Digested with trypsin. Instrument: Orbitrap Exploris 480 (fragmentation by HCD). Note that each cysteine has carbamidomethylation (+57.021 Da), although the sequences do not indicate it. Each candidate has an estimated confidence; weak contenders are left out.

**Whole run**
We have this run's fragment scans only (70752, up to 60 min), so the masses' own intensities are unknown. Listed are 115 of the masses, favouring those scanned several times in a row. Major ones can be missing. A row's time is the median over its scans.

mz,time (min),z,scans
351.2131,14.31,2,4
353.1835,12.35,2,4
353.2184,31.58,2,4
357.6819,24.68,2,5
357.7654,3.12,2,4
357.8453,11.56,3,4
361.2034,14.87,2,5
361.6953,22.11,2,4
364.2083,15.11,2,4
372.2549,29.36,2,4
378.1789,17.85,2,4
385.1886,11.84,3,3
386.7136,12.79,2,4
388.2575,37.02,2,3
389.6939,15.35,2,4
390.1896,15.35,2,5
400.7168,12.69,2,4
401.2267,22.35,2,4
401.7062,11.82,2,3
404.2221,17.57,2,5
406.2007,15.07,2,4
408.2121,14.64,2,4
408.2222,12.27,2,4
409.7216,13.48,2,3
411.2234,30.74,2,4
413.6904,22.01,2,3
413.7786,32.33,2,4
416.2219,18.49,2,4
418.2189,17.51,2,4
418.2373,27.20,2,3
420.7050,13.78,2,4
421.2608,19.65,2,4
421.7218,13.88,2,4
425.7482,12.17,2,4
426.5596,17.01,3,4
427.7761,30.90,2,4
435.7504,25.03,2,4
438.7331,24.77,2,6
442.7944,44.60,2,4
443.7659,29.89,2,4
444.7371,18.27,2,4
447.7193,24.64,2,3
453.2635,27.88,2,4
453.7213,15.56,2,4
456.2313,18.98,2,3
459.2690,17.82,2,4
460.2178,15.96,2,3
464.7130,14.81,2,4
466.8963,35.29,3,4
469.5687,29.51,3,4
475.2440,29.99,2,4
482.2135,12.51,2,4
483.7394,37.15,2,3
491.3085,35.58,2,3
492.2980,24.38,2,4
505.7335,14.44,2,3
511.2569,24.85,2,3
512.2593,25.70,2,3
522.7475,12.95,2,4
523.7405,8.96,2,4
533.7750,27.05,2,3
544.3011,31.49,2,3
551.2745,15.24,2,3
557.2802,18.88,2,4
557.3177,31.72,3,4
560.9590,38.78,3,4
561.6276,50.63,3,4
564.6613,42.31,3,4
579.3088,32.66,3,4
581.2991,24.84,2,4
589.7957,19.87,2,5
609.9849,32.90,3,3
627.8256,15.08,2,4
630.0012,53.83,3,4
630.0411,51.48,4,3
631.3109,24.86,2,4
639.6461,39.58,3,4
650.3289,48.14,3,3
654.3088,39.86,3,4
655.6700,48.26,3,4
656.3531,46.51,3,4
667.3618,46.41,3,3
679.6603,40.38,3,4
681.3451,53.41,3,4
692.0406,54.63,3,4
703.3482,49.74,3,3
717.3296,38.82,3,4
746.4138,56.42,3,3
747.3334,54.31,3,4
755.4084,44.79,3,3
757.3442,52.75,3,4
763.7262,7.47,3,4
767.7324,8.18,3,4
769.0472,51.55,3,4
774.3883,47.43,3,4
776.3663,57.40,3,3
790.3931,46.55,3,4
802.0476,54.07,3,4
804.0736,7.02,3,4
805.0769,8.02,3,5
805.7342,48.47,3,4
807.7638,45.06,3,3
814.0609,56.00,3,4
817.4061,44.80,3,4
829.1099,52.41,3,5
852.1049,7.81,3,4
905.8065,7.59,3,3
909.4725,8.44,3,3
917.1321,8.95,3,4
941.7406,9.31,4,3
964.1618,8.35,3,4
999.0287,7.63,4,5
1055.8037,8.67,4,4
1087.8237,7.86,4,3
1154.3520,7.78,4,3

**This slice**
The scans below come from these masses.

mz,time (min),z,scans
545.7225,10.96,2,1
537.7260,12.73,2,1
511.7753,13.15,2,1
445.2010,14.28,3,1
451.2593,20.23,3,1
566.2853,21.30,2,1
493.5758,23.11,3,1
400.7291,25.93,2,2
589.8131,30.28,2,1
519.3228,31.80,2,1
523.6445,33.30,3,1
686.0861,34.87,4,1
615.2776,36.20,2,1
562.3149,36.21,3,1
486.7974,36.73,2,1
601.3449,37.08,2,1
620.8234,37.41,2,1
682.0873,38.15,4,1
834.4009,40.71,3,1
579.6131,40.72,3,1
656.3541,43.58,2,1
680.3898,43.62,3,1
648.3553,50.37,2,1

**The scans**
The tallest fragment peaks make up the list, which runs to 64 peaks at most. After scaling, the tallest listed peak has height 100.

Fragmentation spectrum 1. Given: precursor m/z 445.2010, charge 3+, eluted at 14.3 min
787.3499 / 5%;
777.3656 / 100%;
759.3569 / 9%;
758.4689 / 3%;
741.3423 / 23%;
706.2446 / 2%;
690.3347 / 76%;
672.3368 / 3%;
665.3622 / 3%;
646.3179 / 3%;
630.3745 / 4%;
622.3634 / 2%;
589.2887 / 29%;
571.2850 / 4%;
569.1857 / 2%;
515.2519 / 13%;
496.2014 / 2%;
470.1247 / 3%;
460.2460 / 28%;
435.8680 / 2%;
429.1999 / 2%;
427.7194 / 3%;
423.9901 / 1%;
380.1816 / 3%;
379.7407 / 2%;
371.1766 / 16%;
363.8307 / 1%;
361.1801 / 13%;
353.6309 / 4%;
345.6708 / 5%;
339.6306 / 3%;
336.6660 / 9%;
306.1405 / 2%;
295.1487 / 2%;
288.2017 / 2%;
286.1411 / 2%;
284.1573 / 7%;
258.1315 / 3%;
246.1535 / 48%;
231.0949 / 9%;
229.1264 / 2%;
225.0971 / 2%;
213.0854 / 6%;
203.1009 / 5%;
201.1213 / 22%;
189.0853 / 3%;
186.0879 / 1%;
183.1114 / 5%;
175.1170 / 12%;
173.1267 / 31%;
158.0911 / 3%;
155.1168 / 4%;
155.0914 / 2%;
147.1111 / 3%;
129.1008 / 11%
Suggested sequence: no peptide assigned

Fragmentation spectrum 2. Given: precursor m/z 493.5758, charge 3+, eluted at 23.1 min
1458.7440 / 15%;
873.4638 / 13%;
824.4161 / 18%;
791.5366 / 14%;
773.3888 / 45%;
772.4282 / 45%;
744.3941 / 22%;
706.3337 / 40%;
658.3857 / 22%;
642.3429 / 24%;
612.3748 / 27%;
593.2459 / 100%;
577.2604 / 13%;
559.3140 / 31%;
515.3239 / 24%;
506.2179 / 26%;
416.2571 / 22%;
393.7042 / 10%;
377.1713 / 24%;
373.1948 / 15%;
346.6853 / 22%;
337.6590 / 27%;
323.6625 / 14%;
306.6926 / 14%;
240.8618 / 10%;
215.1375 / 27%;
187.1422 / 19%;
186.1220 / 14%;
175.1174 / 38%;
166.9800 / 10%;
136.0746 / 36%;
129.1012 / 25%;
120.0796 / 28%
Suggested sequence: FDKDAPVLSESDR, confident
Labelled peaks: 120.08 [imm. F], 175.12 [y1+], 337.66 [b6++], 377.17 [y3+], 506.22 [b4+], 577.26 [b5+], 593.25 [y5+], 706.33 [y6+], 773.39 [b7+]

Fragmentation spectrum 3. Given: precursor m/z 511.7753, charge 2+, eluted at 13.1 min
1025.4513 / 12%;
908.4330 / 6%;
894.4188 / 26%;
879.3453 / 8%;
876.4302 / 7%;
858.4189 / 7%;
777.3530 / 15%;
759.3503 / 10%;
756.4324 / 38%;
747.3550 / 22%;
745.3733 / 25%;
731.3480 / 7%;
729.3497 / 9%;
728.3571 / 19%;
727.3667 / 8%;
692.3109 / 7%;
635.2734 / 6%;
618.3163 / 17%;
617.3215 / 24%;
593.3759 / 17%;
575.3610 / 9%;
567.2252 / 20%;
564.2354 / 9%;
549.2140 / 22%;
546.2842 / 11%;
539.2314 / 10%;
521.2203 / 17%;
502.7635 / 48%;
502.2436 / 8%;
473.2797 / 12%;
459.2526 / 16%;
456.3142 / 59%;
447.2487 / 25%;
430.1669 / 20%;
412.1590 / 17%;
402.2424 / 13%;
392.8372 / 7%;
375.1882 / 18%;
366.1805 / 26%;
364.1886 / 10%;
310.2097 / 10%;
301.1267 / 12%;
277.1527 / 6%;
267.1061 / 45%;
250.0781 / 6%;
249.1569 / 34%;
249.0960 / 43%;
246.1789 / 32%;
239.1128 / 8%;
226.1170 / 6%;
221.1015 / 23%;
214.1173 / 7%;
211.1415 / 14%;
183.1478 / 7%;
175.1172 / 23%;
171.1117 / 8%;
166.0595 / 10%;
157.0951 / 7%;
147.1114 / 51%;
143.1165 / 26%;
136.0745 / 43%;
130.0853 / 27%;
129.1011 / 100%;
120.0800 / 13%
Suggested sequence: EHYHPLVK, confident
Labelled peaks: 129.10 [y1-H2O+], 130.09 [y1-NH3+], 136.07 [imm. Y], 147.11 [y1+], 183.15 [int(PL-CO)], 211.14 [int(PL)], 239.11 [a2+], 246.18 [y2+], 249.10 [b2-H2O+], 267.11 [b2+], 301.13 [int(HY)], 310.21 [int(PLV)], 412.16 [b3-H2O+], 430.17 [b3+], 447.25 [y7++], 456.31 [y4+], 502.76 [precursor-H2O++], 539.23 [a4+], 549.21 [b4-H2O+], 567.23 [b4+], 593.38 [y5+], 756.43 [y6+], 759.35 [b6-H2O+], 777.35 [b6+], 858.42 [b7-H2O+], 876.43 [b7+]

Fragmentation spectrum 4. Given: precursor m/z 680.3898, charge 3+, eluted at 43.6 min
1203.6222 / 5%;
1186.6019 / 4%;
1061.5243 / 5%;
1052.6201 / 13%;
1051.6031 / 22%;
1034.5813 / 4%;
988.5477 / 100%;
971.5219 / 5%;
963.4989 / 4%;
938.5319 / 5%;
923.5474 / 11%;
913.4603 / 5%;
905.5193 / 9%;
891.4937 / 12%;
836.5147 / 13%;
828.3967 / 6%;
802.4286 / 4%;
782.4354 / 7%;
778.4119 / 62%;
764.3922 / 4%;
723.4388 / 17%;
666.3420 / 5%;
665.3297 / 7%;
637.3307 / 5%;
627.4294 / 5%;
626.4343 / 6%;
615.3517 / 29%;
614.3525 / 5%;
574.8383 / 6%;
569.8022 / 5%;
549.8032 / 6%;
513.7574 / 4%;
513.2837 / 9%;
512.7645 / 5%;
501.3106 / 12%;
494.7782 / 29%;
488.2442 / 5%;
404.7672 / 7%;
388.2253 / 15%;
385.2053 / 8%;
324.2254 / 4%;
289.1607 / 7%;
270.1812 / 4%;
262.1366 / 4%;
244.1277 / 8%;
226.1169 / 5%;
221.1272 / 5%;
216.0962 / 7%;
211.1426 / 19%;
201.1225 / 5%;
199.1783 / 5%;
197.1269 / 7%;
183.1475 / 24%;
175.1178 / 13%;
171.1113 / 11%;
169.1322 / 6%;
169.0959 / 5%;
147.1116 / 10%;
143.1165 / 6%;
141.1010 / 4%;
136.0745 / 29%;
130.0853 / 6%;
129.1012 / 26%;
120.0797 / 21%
Suggested sequence: LGVDK[+14.0157]PVISQPLYNIVNR, tentative; LGVD[+14.0157]KPVISQPLYNIVNR, doubtful
Labelled peaks (top candidate): 136.07 [imm. Y], 143.12 [a2+], 169.13 [int(PV-CO)], 171.11 [b2+], 175.12 [y1+], 183.15 [int(PL-CO)], 197.13 [int(PV)], 201.12 [int(IS)], 211.14 [int(PL)], 216.10 [int(SQ)], 226.12 [int(QP)], 270.18 [b3+], 289.16 [y2+], 385.21 [b4+], 388.23 [y3+], 488.24 [int(PLYN)], 494.78 [y8++], 501.31 [y4+], 574.84 [b11++], 615.35 [y5+], 723.44 [b7+], 778.41 [y6+], 836.51 [b8+], 891.49 [y7+], 923.55 [b9+], 971.52 [y8-NH3+], 988.55 [y8+], 1034.58 [b10-NH3+], 1051.60 [b10+], 1186.60 [y10-NH3+], 1203.62 [y10+]

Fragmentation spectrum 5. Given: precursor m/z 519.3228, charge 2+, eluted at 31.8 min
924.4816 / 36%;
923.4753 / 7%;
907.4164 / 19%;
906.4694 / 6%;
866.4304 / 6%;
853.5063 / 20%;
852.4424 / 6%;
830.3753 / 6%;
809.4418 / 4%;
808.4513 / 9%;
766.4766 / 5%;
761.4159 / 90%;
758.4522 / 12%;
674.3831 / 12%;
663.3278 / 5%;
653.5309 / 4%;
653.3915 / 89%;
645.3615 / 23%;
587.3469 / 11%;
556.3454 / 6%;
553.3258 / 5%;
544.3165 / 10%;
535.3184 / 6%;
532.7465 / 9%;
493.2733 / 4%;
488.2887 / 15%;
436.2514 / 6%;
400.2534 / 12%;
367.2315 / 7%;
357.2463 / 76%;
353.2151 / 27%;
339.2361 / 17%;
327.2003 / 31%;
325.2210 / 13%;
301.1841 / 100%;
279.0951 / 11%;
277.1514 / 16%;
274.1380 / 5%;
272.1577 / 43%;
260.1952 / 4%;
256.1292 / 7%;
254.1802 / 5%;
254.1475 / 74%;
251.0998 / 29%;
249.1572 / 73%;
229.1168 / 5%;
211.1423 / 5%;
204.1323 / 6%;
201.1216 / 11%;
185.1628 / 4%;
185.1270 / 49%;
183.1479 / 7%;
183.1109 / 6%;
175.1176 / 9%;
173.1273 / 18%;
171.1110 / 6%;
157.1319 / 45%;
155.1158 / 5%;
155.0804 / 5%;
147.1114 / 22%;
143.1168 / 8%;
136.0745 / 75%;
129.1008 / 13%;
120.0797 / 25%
Suggested sequence: LASLPGVVPGK, confident
Labelled peaks: 129.10 [y1-H2O+], 147.11 [y1+], 157.13 [a2+], 185.13 [b2+], 204.13 [y2+], 254.15 [b3-H2O+], 272.16 [b3+], 301.18 [y3+], 327.20 [y7++], 353.22 [int(PGVV)], 367.23 [b4-H2O+], 400.25 [y4+], 556.35 [y6+], 653.39 [y7+], 766.48 [y8+], 853.51 [y9+]

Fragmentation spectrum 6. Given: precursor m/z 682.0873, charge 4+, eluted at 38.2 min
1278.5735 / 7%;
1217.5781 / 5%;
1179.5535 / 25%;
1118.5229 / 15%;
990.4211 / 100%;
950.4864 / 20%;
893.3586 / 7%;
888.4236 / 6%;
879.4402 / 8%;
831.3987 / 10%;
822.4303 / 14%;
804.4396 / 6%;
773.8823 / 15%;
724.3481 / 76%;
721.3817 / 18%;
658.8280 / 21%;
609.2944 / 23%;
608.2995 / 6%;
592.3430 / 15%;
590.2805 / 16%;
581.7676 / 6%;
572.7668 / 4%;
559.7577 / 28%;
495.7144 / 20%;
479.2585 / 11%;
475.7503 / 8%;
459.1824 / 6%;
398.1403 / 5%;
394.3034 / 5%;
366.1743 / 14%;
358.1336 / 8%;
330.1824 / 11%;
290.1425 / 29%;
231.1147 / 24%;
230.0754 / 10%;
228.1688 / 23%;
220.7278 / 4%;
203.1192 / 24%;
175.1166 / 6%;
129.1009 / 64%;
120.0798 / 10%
Suggested sequence: IDHLLETGANDVMVVKPCAGSLDDR, confident
Labelled peaks: 175.12 [y1+], 203.12 [int(VM-CO)], 228.17 [int(VK)], 230.08 [int(ND)], 231.11 [int(VM)], 290.14 [y2+], 330.18 [int(VMV)], 358.13 [int(GAND)], 366.17 [b3+], 475.75 [b9++], 479.26 [b4+], 495.71 [y9++], 559.76 [y10++], 581.77 [b11-NH3++], 590.28 [b11++], 592.34 [b5+], 609.29 [y11++], 658.83 [y12++], 721.38 [b6+], 724.35 [y13++], 773.88 [y14++], 822.43 [b7+], 831.40 [y15++], 879.44 [b8+], 888.42 [y16++], 893.36 [y8+], 950.49 [b9+], 990.42 [y9+], 1118.52 [y10+], 1179.55 [b11+], 1217.58 [y11+]

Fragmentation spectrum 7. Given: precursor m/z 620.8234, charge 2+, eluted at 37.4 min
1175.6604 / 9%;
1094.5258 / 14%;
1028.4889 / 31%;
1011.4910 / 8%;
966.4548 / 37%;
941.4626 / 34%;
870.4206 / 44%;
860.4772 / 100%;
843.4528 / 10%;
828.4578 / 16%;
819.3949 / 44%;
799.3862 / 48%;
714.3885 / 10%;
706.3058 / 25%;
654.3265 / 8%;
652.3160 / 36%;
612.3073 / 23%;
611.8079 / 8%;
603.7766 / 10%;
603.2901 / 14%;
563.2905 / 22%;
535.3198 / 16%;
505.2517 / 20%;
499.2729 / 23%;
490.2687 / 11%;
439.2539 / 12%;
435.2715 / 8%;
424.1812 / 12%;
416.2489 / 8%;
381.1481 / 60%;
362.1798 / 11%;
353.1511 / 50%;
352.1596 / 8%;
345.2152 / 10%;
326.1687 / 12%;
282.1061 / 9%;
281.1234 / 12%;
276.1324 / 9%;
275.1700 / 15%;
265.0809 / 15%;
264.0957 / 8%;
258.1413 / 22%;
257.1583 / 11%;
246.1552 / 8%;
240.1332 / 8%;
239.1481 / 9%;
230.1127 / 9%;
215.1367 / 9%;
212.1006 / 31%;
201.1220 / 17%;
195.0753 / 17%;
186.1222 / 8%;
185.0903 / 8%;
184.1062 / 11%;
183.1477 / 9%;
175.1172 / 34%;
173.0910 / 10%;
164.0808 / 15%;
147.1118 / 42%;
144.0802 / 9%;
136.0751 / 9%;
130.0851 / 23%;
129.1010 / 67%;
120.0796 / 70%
Suggested sequence: N[+0.9840]GAHPLDLFQK, confident
Labelled peaks: 120.08 [imm. F], 129.10 [y1-H2O+], 130.09 [y1-NH3+], 147.11 [y1+], 257.16 [y2-H2O+], 258.14 [y2-NH3+], 275.17 [y2+], 276.13 [int(FQ)], 326.17 [int(PLD)], 353.15 [a4+], 381.15 [b4+], 439.25 [int(PLDL)], 490.27 [y8-H2O++], 499.27 [y8++], 535.32 [y4+], 611.81 [precursor-H2O++], 612.31 [precursor-NH3++], 706.31 [b7+], 819.39 [b8+], 843.45 [y7-NH3+], 860.48 [y7+], 966.45 [b9+], 1094.53 [b10+]

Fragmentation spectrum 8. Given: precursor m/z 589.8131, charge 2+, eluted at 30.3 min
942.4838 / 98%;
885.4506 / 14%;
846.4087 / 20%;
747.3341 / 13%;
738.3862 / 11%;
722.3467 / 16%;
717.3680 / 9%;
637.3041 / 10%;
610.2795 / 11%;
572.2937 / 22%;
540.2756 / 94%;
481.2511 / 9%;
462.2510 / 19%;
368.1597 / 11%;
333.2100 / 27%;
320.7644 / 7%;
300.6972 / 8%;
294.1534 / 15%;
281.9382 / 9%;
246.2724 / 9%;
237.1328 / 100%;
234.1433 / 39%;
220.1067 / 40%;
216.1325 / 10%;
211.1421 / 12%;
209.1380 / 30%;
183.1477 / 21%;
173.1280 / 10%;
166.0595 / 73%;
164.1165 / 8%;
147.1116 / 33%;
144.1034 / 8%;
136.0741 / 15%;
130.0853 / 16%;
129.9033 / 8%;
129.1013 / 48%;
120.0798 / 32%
Suggested sequence: VHGFYIEVSK, confident
Labelled peaks: 120.08 [imm. F], 129.10 [y1-H2O+], 130.09 [y1-NH3+], 136.07 [imm. Y], 147.11 [y1+], 209.14 [a2+], 216.13 [y2-H2O+], 234.14 [y2+], 237.13 [b2+], 294.15 [b3+], 333.21 [y3+], 368.16 [int(GFY)], 462.25 [y4+], 540.28 [y9++], 717.37 [b6+], 846.41 [b7+], 942.48 [y8+]

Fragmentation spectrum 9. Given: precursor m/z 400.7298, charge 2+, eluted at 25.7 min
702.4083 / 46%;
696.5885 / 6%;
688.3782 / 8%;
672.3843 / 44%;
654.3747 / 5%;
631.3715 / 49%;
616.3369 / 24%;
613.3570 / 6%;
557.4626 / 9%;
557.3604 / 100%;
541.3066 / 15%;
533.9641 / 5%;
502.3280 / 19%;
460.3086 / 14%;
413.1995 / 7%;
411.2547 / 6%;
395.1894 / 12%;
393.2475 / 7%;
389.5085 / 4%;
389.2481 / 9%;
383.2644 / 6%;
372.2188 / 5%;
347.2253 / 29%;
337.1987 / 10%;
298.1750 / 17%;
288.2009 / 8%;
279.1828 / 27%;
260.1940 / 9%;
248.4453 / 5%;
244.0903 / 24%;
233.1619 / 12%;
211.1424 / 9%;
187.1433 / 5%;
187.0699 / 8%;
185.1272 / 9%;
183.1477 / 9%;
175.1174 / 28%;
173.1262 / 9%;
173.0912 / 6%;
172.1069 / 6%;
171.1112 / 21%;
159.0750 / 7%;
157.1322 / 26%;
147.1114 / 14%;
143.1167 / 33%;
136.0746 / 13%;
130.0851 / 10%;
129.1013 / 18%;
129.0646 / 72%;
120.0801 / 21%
Suggested sequence: GADPLSLK, confident
Labelled peaks: 129.06 [b2+], 129.10 [y1-H2O+], 130.09 [y1-NH3+], 147.11 [y1+], 159.08 [int(AD-CO)], 183.15 [int(PL-CO)], 187.07 [int(AD)], 211.14 [int(PL)], 244.09 [b3+], 260.19 [y2+], 279.18 [y5++], 298.18 [int(PLS)], 347.23 [y3+], 372.22 [y7++], 411.25 [int(PLSL)], 413.20 [int(DPLS)], 460.31 [y4+], 557.36 [y5+], 654.37 [y6-H2O+], 672.38 [y6+]

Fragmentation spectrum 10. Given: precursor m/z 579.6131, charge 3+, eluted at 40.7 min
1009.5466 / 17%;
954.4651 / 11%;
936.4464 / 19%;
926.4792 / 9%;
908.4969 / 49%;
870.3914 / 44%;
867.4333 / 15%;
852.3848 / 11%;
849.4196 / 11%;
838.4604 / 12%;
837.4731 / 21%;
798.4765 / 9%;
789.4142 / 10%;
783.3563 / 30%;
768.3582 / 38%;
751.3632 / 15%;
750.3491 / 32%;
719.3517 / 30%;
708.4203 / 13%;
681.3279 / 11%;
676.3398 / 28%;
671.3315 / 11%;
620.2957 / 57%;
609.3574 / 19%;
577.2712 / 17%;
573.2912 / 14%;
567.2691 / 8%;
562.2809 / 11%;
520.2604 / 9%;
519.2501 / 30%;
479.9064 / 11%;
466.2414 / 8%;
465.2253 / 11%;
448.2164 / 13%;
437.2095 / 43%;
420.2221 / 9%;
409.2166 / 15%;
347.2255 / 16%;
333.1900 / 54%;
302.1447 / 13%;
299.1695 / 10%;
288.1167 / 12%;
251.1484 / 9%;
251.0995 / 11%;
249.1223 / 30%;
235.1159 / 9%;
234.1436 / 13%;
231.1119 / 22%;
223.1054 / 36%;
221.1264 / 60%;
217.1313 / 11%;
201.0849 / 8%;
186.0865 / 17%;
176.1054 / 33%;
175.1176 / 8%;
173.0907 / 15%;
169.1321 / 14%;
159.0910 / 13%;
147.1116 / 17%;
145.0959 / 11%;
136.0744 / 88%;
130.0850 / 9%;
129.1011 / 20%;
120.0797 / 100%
Suggested sequence: ADLHPFSVSYTADWK, confident
Labelled peaks: 120.08 [imm. F], 129.10 [y1-H2O+], 130.09 [y1-NH3+], 136.07 [imm. Y], 145.10 [int(TA-CO)], 147.11 [y1+], 159.09 [imm. W], 173.09 [int(TA)], 223.11 [int(SY-CO)], 235.12 [int(HP)], 251.10 [int(SY)], 251.15 [int(LH)], 288.12 [int(TAD)], 302.14 [y5-NH3++], 333.19 [y2+], 409.22 [a4+], 437.21 [b4+], 448.22 [y3+], 519.25 [y4+], 620.30 [y5+], 681.33 [b6+], 750.35 [b7-H2O+], 768.36 [b7+], 783.36 [y6+], 849.42 [b8-H2O+], 852.38 [y7-H2O+], 867.43 [b8+], 870.39 [y7+], 936.45 [b9-H2O+], 954.47 [b9+]

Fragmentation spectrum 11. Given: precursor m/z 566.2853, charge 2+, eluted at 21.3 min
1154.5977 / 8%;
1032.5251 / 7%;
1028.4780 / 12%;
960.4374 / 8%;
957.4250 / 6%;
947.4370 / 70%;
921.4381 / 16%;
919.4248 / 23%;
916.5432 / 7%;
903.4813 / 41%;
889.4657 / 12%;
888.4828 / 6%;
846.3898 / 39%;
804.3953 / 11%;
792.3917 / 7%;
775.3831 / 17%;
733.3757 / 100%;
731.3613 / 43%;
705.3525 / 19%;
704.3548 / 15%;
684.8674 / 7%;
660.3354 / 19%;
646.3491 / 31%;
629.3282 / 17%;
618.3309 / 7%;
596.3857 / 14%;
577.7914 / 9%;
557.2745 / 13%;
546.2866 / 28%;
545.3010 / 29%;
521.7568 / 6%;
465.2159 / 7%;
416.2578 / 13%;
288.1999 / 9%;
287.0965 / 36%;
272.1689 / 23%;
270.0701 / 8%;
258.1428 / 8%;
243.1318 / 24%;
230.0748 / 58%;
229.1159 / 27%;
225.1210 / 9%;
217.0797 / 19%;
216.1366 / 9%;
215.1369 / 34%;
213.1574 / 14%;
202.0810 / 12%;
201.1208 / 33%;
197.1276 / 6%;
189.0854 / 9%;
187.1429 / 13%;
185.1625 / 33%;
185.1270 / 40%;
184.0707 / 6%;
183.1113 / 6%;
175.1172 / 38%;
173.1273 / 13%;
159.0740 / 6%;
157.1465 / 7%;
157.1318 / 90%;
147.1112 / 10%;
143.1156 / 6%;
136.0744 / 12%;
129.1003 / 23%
Suggested sequence: ALTDADEQIR, confident
Labelled peaks: 157.13 [a2+], 175.12 [y1+], 185.13 [b2+], 288.20 [y2+], 416.26 [y3+], 465.22 [y8-H2O++], 521.76 [y9-H2O++], 545.30 [y4+], 557.27 [precursor-H2O++], 731.36 [y6+], 846.39 [y7+], 947.44 [y8+]

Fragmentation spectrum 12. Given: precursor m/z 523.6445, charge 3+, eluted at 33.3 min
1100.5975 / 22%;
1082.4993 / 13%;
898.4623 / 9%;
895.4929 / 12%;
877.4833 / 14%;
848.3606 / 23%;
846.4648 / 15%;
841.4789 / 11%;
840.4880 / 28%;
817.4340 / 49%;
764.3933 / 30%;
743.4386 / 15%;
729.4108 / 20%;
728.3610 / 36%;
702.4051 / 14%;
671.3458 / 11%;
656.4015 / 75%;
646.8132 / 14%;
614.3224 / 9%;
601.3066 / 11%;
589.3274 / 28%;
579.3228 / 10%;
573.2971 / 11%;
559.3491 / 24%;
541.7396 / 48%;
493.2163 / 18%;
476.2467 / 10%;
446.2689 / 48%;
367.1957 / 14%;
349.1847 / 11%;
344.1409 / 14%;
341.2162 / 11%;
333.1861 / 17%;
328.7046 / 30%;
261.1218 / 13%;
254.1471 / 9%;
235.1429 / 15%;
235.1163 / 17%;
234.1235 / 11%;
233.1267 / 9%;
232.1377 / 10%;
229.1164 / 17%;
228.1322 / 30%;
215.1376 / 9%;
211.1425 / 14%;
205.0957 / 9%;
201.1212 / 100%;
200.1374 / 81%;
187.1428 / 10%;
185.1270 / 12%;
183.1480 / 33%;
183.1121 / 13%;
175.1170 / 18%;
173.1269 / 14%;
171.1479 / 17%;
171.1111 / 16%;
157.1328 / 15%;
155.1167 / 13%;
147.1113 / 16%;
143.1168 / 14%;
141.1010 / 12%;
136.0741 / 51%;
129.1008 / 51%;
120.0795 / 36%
Suggested sequence: NIIKPYPSPIITGR, confident
Labelled peaks: 136.07 [imm. Y], 175.12 [y1+], 200.14 [a2+], 228.13 [b2+], 232.14 [y2+], 328.70 [y6++], 333.19 [y3+], 341.22 [b3+], 446.27 [y4+], 559.35 [y5+], 656.40 [y6+], 743.44 [y7+], 840.49 [y8+], 895.49 [b8-H2O+], 1100.60 [y10+]

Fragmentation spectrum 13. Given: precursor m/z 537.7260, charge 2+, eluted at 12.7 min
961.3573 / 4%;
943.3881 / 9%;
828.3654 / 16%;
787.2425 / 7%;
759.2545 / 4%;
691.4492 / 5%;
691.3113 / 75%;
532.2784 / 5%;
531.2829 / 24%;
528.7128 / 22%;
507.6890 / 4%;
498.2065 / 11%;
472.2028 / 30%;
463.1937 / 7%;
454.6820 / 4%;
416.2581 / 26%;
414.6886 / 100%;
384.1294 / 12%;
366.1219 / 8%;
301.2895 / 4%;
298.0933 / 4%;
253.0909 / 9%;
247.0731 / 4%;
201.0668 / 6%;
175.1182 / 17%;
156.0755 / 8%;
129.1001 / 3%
Suggested sequence: MDHCDGALR, confident
Labelled peaks: 175.12 [y1+], 247.07 [b2+], 253.09 [int(DH)], 298.09 [int(HC)], 366.12 [b3-H2O+], 384.13 [b3+], 414.69 [y7++], 416.26 [y4+], 463.19 [y8-H2O++], 472.20 [y8++], 528.71 [precursor-H2O++], 531.28 [y5+], 691.31 [y6+], 787.24 [b7+], 828.37 [y7+], 943.39 [y8+]

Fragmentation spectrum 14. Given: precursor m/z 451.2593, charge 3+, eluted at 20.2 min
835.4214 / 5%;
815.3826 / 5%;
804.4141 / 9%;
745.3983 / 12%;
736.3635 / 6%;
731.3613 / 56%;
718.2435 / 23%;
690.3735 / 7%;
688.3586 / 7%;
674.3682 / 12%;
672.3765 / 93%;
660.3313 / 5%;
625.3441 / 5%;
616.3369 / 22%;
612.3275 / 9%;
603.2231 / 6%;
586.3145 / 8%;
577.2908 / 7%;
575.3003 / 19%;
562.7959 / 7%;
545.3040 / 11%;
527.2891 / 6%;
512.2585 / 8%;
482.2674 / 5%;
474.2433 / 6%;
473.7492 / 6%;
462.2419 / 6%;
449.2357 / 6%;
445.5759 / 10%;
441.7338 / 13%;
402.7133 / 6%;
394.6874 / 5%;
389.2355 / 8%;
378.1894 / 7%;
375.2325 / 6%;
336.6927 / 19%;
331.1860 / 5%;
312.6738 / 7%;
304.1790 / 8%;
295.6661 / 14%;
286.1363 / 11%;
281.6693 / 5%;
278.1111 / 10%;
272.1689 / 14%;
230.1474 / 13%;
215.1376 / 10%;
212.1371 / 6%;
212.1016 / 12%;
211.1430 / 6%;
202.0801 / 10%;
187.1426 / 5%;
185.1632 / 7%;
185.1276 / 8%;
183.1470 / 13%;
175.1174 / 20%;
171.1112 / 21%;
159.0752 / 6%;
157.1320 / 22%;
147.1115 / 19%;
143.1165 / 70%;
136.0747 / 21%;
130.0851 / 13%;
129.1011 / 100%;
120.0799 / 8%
Suggested sequence: KVIEHAVADLEK, confident
Labelled peaks: 129.10 [y1-H2O+], 130.09 [y1-NH3+], 147.11 [y1+], 211.14 [b2-NH3+], 295.67 [b5-NH3++], 304.18 [b5++], 331.19 [b6-NH3++], 389.24 [y3+], 441.73 [y8++], 445.58 [precursor-NH3+++], 473.75 [b9-NH3++], 482.27 [b9++], 562.80 [y10++], 575.30 [y5+], 612.33 [y11++], 674.37 [y6+], 745.40 [y7+]

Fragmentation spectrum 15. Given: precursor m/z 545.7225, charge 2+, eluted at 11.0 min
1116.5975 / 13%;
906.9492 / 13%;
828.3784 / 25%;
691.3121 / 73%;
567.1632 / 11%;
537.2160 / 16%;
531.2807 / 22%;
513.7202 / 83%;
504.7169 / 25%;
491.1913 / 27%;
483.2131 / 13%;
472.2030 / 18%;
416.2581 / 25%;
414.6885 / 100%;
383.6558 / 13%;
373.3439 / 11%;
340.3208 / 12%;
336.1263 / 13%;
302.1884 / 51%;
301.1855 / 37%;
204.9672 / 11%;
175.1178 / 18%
Relative to scan 13, the neutral mass is about 15.99 Da heavier. Recurring here: that scan's y1+, y4+, y5+, y6+, y7+, y7++ and y8++.
Suggested sequence: M[+15.9949]DHCDGALR, confident
Labelled peaks: 175.12 [y1+], 336.13 [b3-CH4SO+], 414.69 [y7++], 416.26 [y4+], 472.20 [y8++], 513.72 [precursor-CH4SO++], 531.28 [y5+], 691.31 [y6+], 828.38 [y7+]

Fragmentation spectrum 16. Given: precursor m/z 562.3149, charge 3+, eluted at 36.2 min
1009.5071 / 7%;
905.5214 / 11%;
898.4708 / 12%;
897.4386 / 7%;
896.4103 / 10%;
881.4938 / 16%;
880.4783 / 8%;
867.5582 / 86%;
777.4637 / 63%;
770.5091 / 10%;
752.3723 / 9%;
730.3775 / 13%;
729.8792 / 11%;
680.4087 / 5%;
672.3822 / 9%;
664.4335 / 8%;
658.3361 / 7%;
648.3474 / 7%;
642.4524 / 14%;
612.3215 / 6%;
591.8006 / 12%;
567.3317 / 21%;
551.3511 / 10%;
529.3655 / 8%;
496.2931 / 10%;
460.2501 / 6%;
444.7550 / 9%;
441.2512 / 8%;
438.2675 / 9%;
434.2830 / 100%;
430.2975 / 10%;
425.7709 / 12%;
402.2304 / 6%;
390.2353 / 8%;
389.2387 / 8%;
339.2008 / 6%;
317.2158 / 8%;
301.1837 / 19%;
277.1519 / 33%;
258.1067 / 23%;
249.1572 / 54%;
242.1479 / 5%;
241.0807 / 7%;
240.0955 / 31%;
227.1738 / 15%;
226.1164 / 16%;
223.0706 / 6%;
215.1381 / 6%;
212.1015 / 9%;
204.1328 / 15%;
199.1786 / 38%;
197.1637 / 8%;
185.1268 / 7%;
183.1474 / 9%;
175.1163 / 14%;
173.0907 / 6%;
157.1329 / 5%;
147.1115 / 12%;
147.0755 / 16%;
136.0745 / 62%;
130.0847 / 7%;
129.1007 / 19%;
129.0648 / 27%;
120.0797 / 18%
Suggested sequence: LIYLGVSHTLADTPGK, fairly confident
Labelled peaks: 129.10 [y1-H2O+], 130.08 [y1-NH3+], 136.07 [imm. Y], 147.11 [y1+], 199.18 [a2+], 204.13 [y2+], 227.17 [b2+], 301.18 [y3+], 390.24 [b3+], 402.23 [y4+], 591.80 [y12++], 648.35 [y13++], 729.88 [y14++], 730.38 [y14++ M+1]
Likely also present: EQPQLVILGK, charge 2, m/z 562.84; its peaks: 258.11 [b2+], 317.22 [y3+], 430.30 [y4+], 529.37 [y5+], 642.45 [y6+], 770.51 [y7+], 867.56 [y8+]

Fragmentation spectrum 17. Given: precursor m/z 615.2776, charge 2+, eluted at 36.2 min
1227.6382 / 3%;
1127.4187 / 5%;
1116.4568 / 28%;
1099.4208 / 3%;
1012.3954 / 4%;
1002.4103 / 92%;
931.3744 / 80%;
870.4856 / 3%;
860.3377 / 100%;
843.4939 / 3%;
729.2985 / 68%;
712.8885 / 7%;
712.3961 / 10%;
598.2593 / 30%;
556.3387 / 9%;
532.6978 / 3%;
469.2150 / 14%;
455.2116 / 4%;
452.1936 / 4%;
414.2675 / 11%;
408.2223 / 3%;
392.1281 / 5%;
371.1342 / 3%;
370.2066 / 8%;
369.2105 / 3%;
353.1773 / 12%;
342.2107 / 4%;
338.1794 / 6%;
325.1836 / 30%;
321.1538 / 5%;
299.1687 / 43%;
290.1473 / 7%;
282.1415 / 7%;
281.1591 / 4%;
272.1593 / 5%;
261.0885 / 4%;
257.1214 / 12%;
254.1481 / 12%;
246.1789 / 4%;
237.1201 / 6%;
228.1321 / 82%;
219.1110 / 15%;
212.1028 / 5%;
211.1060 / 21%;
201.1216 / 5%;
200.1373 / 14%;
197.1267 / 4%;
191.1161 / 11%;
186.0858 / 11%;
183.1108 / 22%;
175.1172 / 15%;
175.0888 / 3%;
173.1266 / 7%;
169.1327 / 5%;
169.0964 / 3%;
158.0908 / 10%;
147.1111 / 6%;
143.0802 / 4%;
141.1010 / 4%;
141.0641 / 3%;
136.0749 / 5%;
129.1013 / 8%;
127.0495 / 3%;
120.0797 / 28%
Suggested sequence: not identified

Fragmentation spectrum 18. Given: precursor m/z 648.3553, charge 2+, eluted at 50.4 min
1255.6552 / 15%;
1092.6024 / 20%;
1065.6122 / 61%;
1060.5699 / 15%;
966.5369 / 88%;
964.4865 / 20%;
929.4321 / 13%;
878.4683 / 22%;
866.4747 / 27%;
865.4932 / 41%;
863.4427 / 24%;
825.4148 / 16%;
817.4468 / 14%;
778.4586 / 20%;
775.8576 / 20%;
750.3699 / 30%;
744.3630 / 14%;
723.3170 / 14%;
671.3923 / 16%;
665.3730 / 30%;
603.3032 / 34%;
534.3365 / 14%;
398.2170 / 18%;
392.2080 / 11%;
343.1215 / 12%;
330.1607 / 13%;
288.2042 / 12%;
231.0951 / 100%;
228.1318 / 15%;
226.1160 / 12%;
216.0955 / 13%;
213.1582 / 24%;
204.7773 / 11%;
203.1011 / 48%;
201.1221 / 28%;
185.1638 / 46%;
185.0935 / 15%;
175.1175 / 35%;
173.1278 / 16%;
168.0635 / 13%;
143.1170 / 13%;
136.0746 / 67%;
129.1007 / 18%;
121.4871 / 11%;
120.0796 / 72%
Suggested sequence: TEVTSLMIFVR, confident
Labelled peaks: 120.08 [imm. F], 173.13 [int(VT-CO)], 175.12 [y1+], 201.12 [int(VT)], 203.10 [a2+], 231.10 [b2+], 330.16 [b3+], 534.34 [y4+], 665.37 [y5+], 744.36 [b7-H2O+], 778.46 [y6+], 865.49 [y7+], 966.54 [y8+], 1065.61 [y9+]

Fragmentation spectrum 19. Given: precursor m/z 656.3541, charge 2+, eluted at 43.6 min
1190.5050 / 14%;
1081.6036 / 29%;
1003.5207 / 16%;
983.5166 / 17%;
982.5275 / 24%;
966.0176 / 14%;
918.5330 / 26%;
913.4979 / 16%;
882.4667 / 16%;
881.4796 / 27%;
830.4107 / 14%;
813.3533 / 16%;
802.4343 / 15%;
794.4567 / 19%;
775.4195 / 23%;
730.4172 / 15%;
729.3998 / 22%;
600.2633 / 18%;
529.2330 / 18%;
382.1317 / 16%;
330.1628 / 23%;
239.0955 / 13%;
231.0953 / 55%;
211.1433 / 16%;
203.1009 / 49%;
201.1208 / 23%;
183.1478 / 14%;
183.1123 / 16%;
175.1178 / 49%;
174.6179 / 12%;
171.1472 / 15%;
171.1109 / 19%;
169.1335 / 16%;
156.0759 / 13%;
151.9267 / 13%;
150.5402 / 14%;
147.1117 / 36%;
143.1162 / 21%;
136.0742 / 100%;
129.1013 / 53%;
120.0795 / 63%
Compared with scan 18, the neutral mass is about 16.00 Da heavier. The peaks in common include scan 18's b2+, b3+ and y1+. Moved by the same mass: that scan's y6+ to 794.46, y7+ to 881.48, y8+ to 982.53, y9+ to 1081.60.
Suggested sequence: TEVTSLM[+15.9949]IFVR, confident
Labelled peaks: 120.08 [imm. F], 175.12 [y1+], 203.10 [a2+], 231.10 [b2+], 330.16 [b3+], 794.46 [y6+], 881.48 [y7+], 918.53 [y8-CH4SO+], 982.53 [y8+], 1081.60 [y9+]

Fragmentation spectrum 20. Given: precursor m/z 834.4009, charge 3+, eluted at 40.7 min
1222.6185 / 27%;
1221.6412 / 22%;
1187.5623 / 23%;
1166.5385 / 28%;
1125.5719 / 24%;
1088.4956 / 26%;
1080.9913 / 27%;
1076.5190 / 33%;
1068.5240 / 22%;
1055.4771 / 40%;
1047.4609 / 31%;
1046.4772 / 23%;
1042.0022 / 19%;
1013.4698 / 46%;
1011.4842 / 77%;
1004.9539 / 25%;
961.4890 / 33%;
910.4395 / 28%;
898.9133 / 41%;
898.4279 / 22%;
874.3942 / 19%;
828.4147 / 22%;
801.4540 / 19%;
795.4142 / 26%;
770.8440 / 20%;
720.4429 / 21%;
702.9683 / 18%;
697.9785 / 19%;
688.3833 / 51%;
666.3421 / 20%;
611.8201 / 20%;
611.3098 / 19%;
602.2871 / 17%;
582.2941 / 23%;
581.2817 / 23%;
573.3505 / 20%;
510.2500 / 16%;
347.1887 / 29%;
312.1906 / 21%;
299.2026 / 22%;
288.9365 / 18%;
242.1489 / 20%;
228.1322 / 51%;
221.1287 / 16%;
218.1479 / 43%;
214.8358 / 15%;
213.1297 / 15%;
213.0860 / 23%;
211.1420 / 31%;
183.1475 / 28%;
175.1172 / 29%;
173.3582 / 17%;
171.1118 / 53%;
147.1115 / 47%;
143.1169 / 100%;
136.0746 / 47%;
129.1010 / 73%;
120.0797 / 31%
Suggested sequence: GLGVNEVHYVDNQDCIDLIEAK, fairly confident
Labelled peaks: 129.10 [y1-H2O+], 136.07 [imm. Y], 143.12 [a2+], 147.11 [y1+], 171.11 [b2+], 218.15 [y2+], 228.13 [b3+], 347.19 [y3+], 573.35 [y5+], 688.38 [y6+], 770.84 [b14++], 801.45 [y7+], 961.49 [y8+], 1068.52 [b10+], 1076.52 [y9+], 1166.54 [b11-NH3+], 1187.56 [y10-NH3+]

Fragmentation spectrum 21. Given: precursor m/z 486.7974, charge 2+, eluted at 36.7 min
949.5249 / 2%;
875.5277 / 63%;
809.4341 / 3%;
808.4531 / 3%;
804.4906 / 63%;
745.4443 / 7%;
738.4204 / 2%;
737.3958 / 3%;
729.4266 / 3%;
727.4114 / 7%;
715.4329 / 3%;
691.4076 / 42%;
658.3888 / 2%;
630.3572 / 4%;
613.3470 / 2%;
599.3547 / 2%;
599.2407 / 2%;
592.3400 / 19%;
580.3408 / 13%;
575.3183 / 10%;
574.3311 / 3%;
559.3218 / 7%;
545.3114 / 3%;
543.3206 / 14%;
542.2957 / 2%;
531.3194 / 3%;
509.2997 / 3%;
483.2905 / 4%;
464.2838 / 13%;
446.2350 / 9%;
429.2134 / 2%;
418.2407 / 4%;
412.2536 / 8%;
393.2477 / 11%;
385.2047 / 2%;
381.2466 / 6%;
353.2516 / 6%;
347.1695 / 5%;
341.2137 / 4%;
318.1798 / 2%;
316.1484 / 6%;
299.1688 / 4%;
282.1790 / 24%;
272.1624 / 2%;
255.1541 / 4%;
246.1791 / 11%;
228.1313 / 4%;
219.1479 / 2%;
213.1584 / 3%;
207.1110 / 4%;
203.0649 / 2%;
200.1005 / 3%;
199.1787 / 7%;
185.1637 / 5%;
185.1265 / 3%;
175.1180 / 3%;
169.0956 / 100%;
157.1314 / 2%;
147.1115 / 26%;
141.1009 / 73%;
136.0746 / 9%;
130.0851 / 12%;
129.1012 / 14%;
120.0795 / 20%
Suggested sequence: PALVQAFVK, confident
Labelled peaks: 120.08 [imm. F], 129.10 [y1-H2O+], 130.09 [y1-NH3+], 141.10 [a2+], 147.11 [y1+], 157.13 [int(AL-CO)], 169.10 [b2+], 185.13 [int(AL)], 185.16 [int(LV-CO)], 200.10 [int(QA)], 213.16 [int(LV)], 228.13 [int(VQ)], 246.18 [y2+], 282.18 [b3+], 299.17 [int(VQA)], 318.18 [int(AFV)], 341.21 [int(LVQ)], 347.17 [int(QAF)], 353.25 [a4+], 381.25 [b4+], 393.25 [y3+], 412.25 [int(ALVQ)], 446.24 [int(VQAF)], 464.28 [y4+], 509.30 [b5+], 575.32 [y5-NH3+], 580.34 [b6+], 592.34 [y5+], 691.41 [y6+], 727.41 [b7+], 804.49 [y7+], 875.53 [y8+]

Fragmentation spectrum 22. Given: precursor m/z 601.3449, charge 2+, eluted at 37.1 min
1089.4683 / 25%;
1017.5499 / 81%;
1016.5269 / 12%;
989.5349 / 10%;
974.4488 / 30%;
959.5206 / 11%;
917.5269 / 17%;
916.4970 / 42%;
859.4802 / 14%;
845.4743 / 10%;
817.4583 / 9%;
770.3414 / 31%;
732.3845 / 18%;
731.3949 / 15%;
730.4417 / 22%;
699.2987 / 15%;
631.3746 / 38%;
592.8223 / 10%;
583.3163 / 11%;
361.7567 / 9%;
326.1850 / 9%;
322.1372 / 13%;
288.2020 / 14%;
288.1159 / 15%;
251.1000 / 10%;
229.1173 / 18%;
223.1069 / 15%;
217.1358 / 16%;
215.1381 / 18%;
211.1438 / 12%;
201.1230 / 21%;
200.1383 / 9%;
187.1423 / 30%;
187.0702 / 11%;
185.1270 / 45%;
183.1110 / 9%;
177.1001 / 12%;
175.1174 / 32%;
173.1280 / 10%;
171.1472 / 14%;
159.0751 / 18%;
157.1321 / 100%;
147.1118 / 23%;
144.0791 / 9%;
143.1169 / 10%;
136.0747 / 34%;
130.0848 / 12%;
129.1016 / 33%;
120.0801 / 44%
Suggested sequence: AITGEVTLELR, confident
Labelled peaks: 157.13 [a2+], 175.12 [y1+], 185.13 [b2+], 288.12 [int(TGE)], 288.20 [y2+], 592.82 [precursor-NH3++], 631.37 [y5+], 730.44 [y6+], 859.48 [y7+], 916.50 [y8+], 1017.55 [y9+]

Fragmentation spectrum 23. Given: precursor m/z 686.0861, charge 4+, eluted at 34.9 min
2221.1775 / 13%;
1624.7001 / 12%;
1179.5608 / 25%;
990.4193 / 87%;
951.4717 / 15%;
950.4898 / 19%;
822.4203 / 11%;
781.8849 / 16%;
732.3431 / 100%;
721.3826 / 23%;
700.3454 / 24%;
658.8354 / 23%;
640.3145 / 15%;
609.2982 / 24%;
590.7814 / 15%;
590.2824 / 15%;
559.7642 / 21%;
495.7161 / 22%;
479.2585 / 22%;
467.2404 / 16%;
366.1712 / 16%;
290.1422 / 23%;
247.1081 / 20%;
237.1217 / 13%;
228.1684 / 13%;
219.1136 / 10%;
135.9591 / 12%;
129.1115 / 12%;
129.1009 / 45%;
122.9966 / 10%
Relative to scan 6, this peptide measures about 16.00 Da heavier. Shared peaks include that scan's b11+, b11++, y2+, y9+, y9++, y10++, y11++ and y12++. Shifted by that mass, divided by the ion's charge: scan 6's y13++ to 732.34, y14++ to 781.88.
Suggested sequence: IDHLLETGANDVM[+15.9949]VVKPCAGSLDDR, confident
Labelled peaks: 129.11 [imm. R], 219.11 [int(VM[+15.9949]-CO)], 228.17 [int(VK)], 247.11 [int(VM[+15.9949])], 290.14 [y2+], 366.17 [b3+], 479.26 [b4+], 495.72 [y9++], 559.76 [y10++], 590.28 [b11++], 590.78 [b11++ M+1], 609.30 [y11++], 658.84 [y12++], 700.35 [y13-CH4SO++], 721.38 [b6+], 732.34 [y13++], 781.88 [y14++], 822.42 [b7+], 950.49 [b9+], 990.42 [y9+], 1179.56 [b11+]

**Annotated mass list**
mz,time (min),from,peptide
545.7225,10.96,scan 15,M[+15.9949]DHCDGALR
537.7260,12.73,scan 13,MDHCDGALR
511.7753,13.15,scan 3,EHYHPLVK
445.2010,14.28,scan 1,unknown
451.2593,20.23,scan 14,KVIEHAVADLEK
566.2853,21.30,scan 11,ALTDADEQIR
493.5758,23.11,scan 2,FDKDAPVLSESDR
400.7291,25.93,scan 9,GADPLSLK
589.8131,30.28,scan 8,VHGFYIEVSK
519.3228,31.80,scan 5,LASLPGVVPGK
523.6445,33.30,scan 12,NIIKPYPSPIITGR
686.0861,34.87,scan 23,IDHLLETGANDVM[+15.9949]VVKPCAGSLDDR
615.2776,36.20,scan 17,unknown
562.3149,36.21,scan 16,LIYLGVSHTLADTPGK
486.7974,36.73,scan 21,PALVQAFVK
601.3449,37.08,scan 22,AITGEVTLELR
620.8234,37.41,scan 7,N[+0.9840]GAHPLDLFQK
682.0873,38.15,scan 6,IDHLLETGANDVMVVKPCAGSLDDR
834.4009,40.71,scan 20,GLGVNEVHYVDNQDCIDLIEAK
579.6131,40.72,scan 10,ADLHPFSVSYTADWK
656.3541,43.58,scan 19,TEVTSLM[+15.9949]IFVR
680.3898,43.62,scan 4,LGVDK[+14.0157]PVISQPLYNIVNR (site uncertain)
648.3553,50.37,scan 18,TEVTSLMIFVR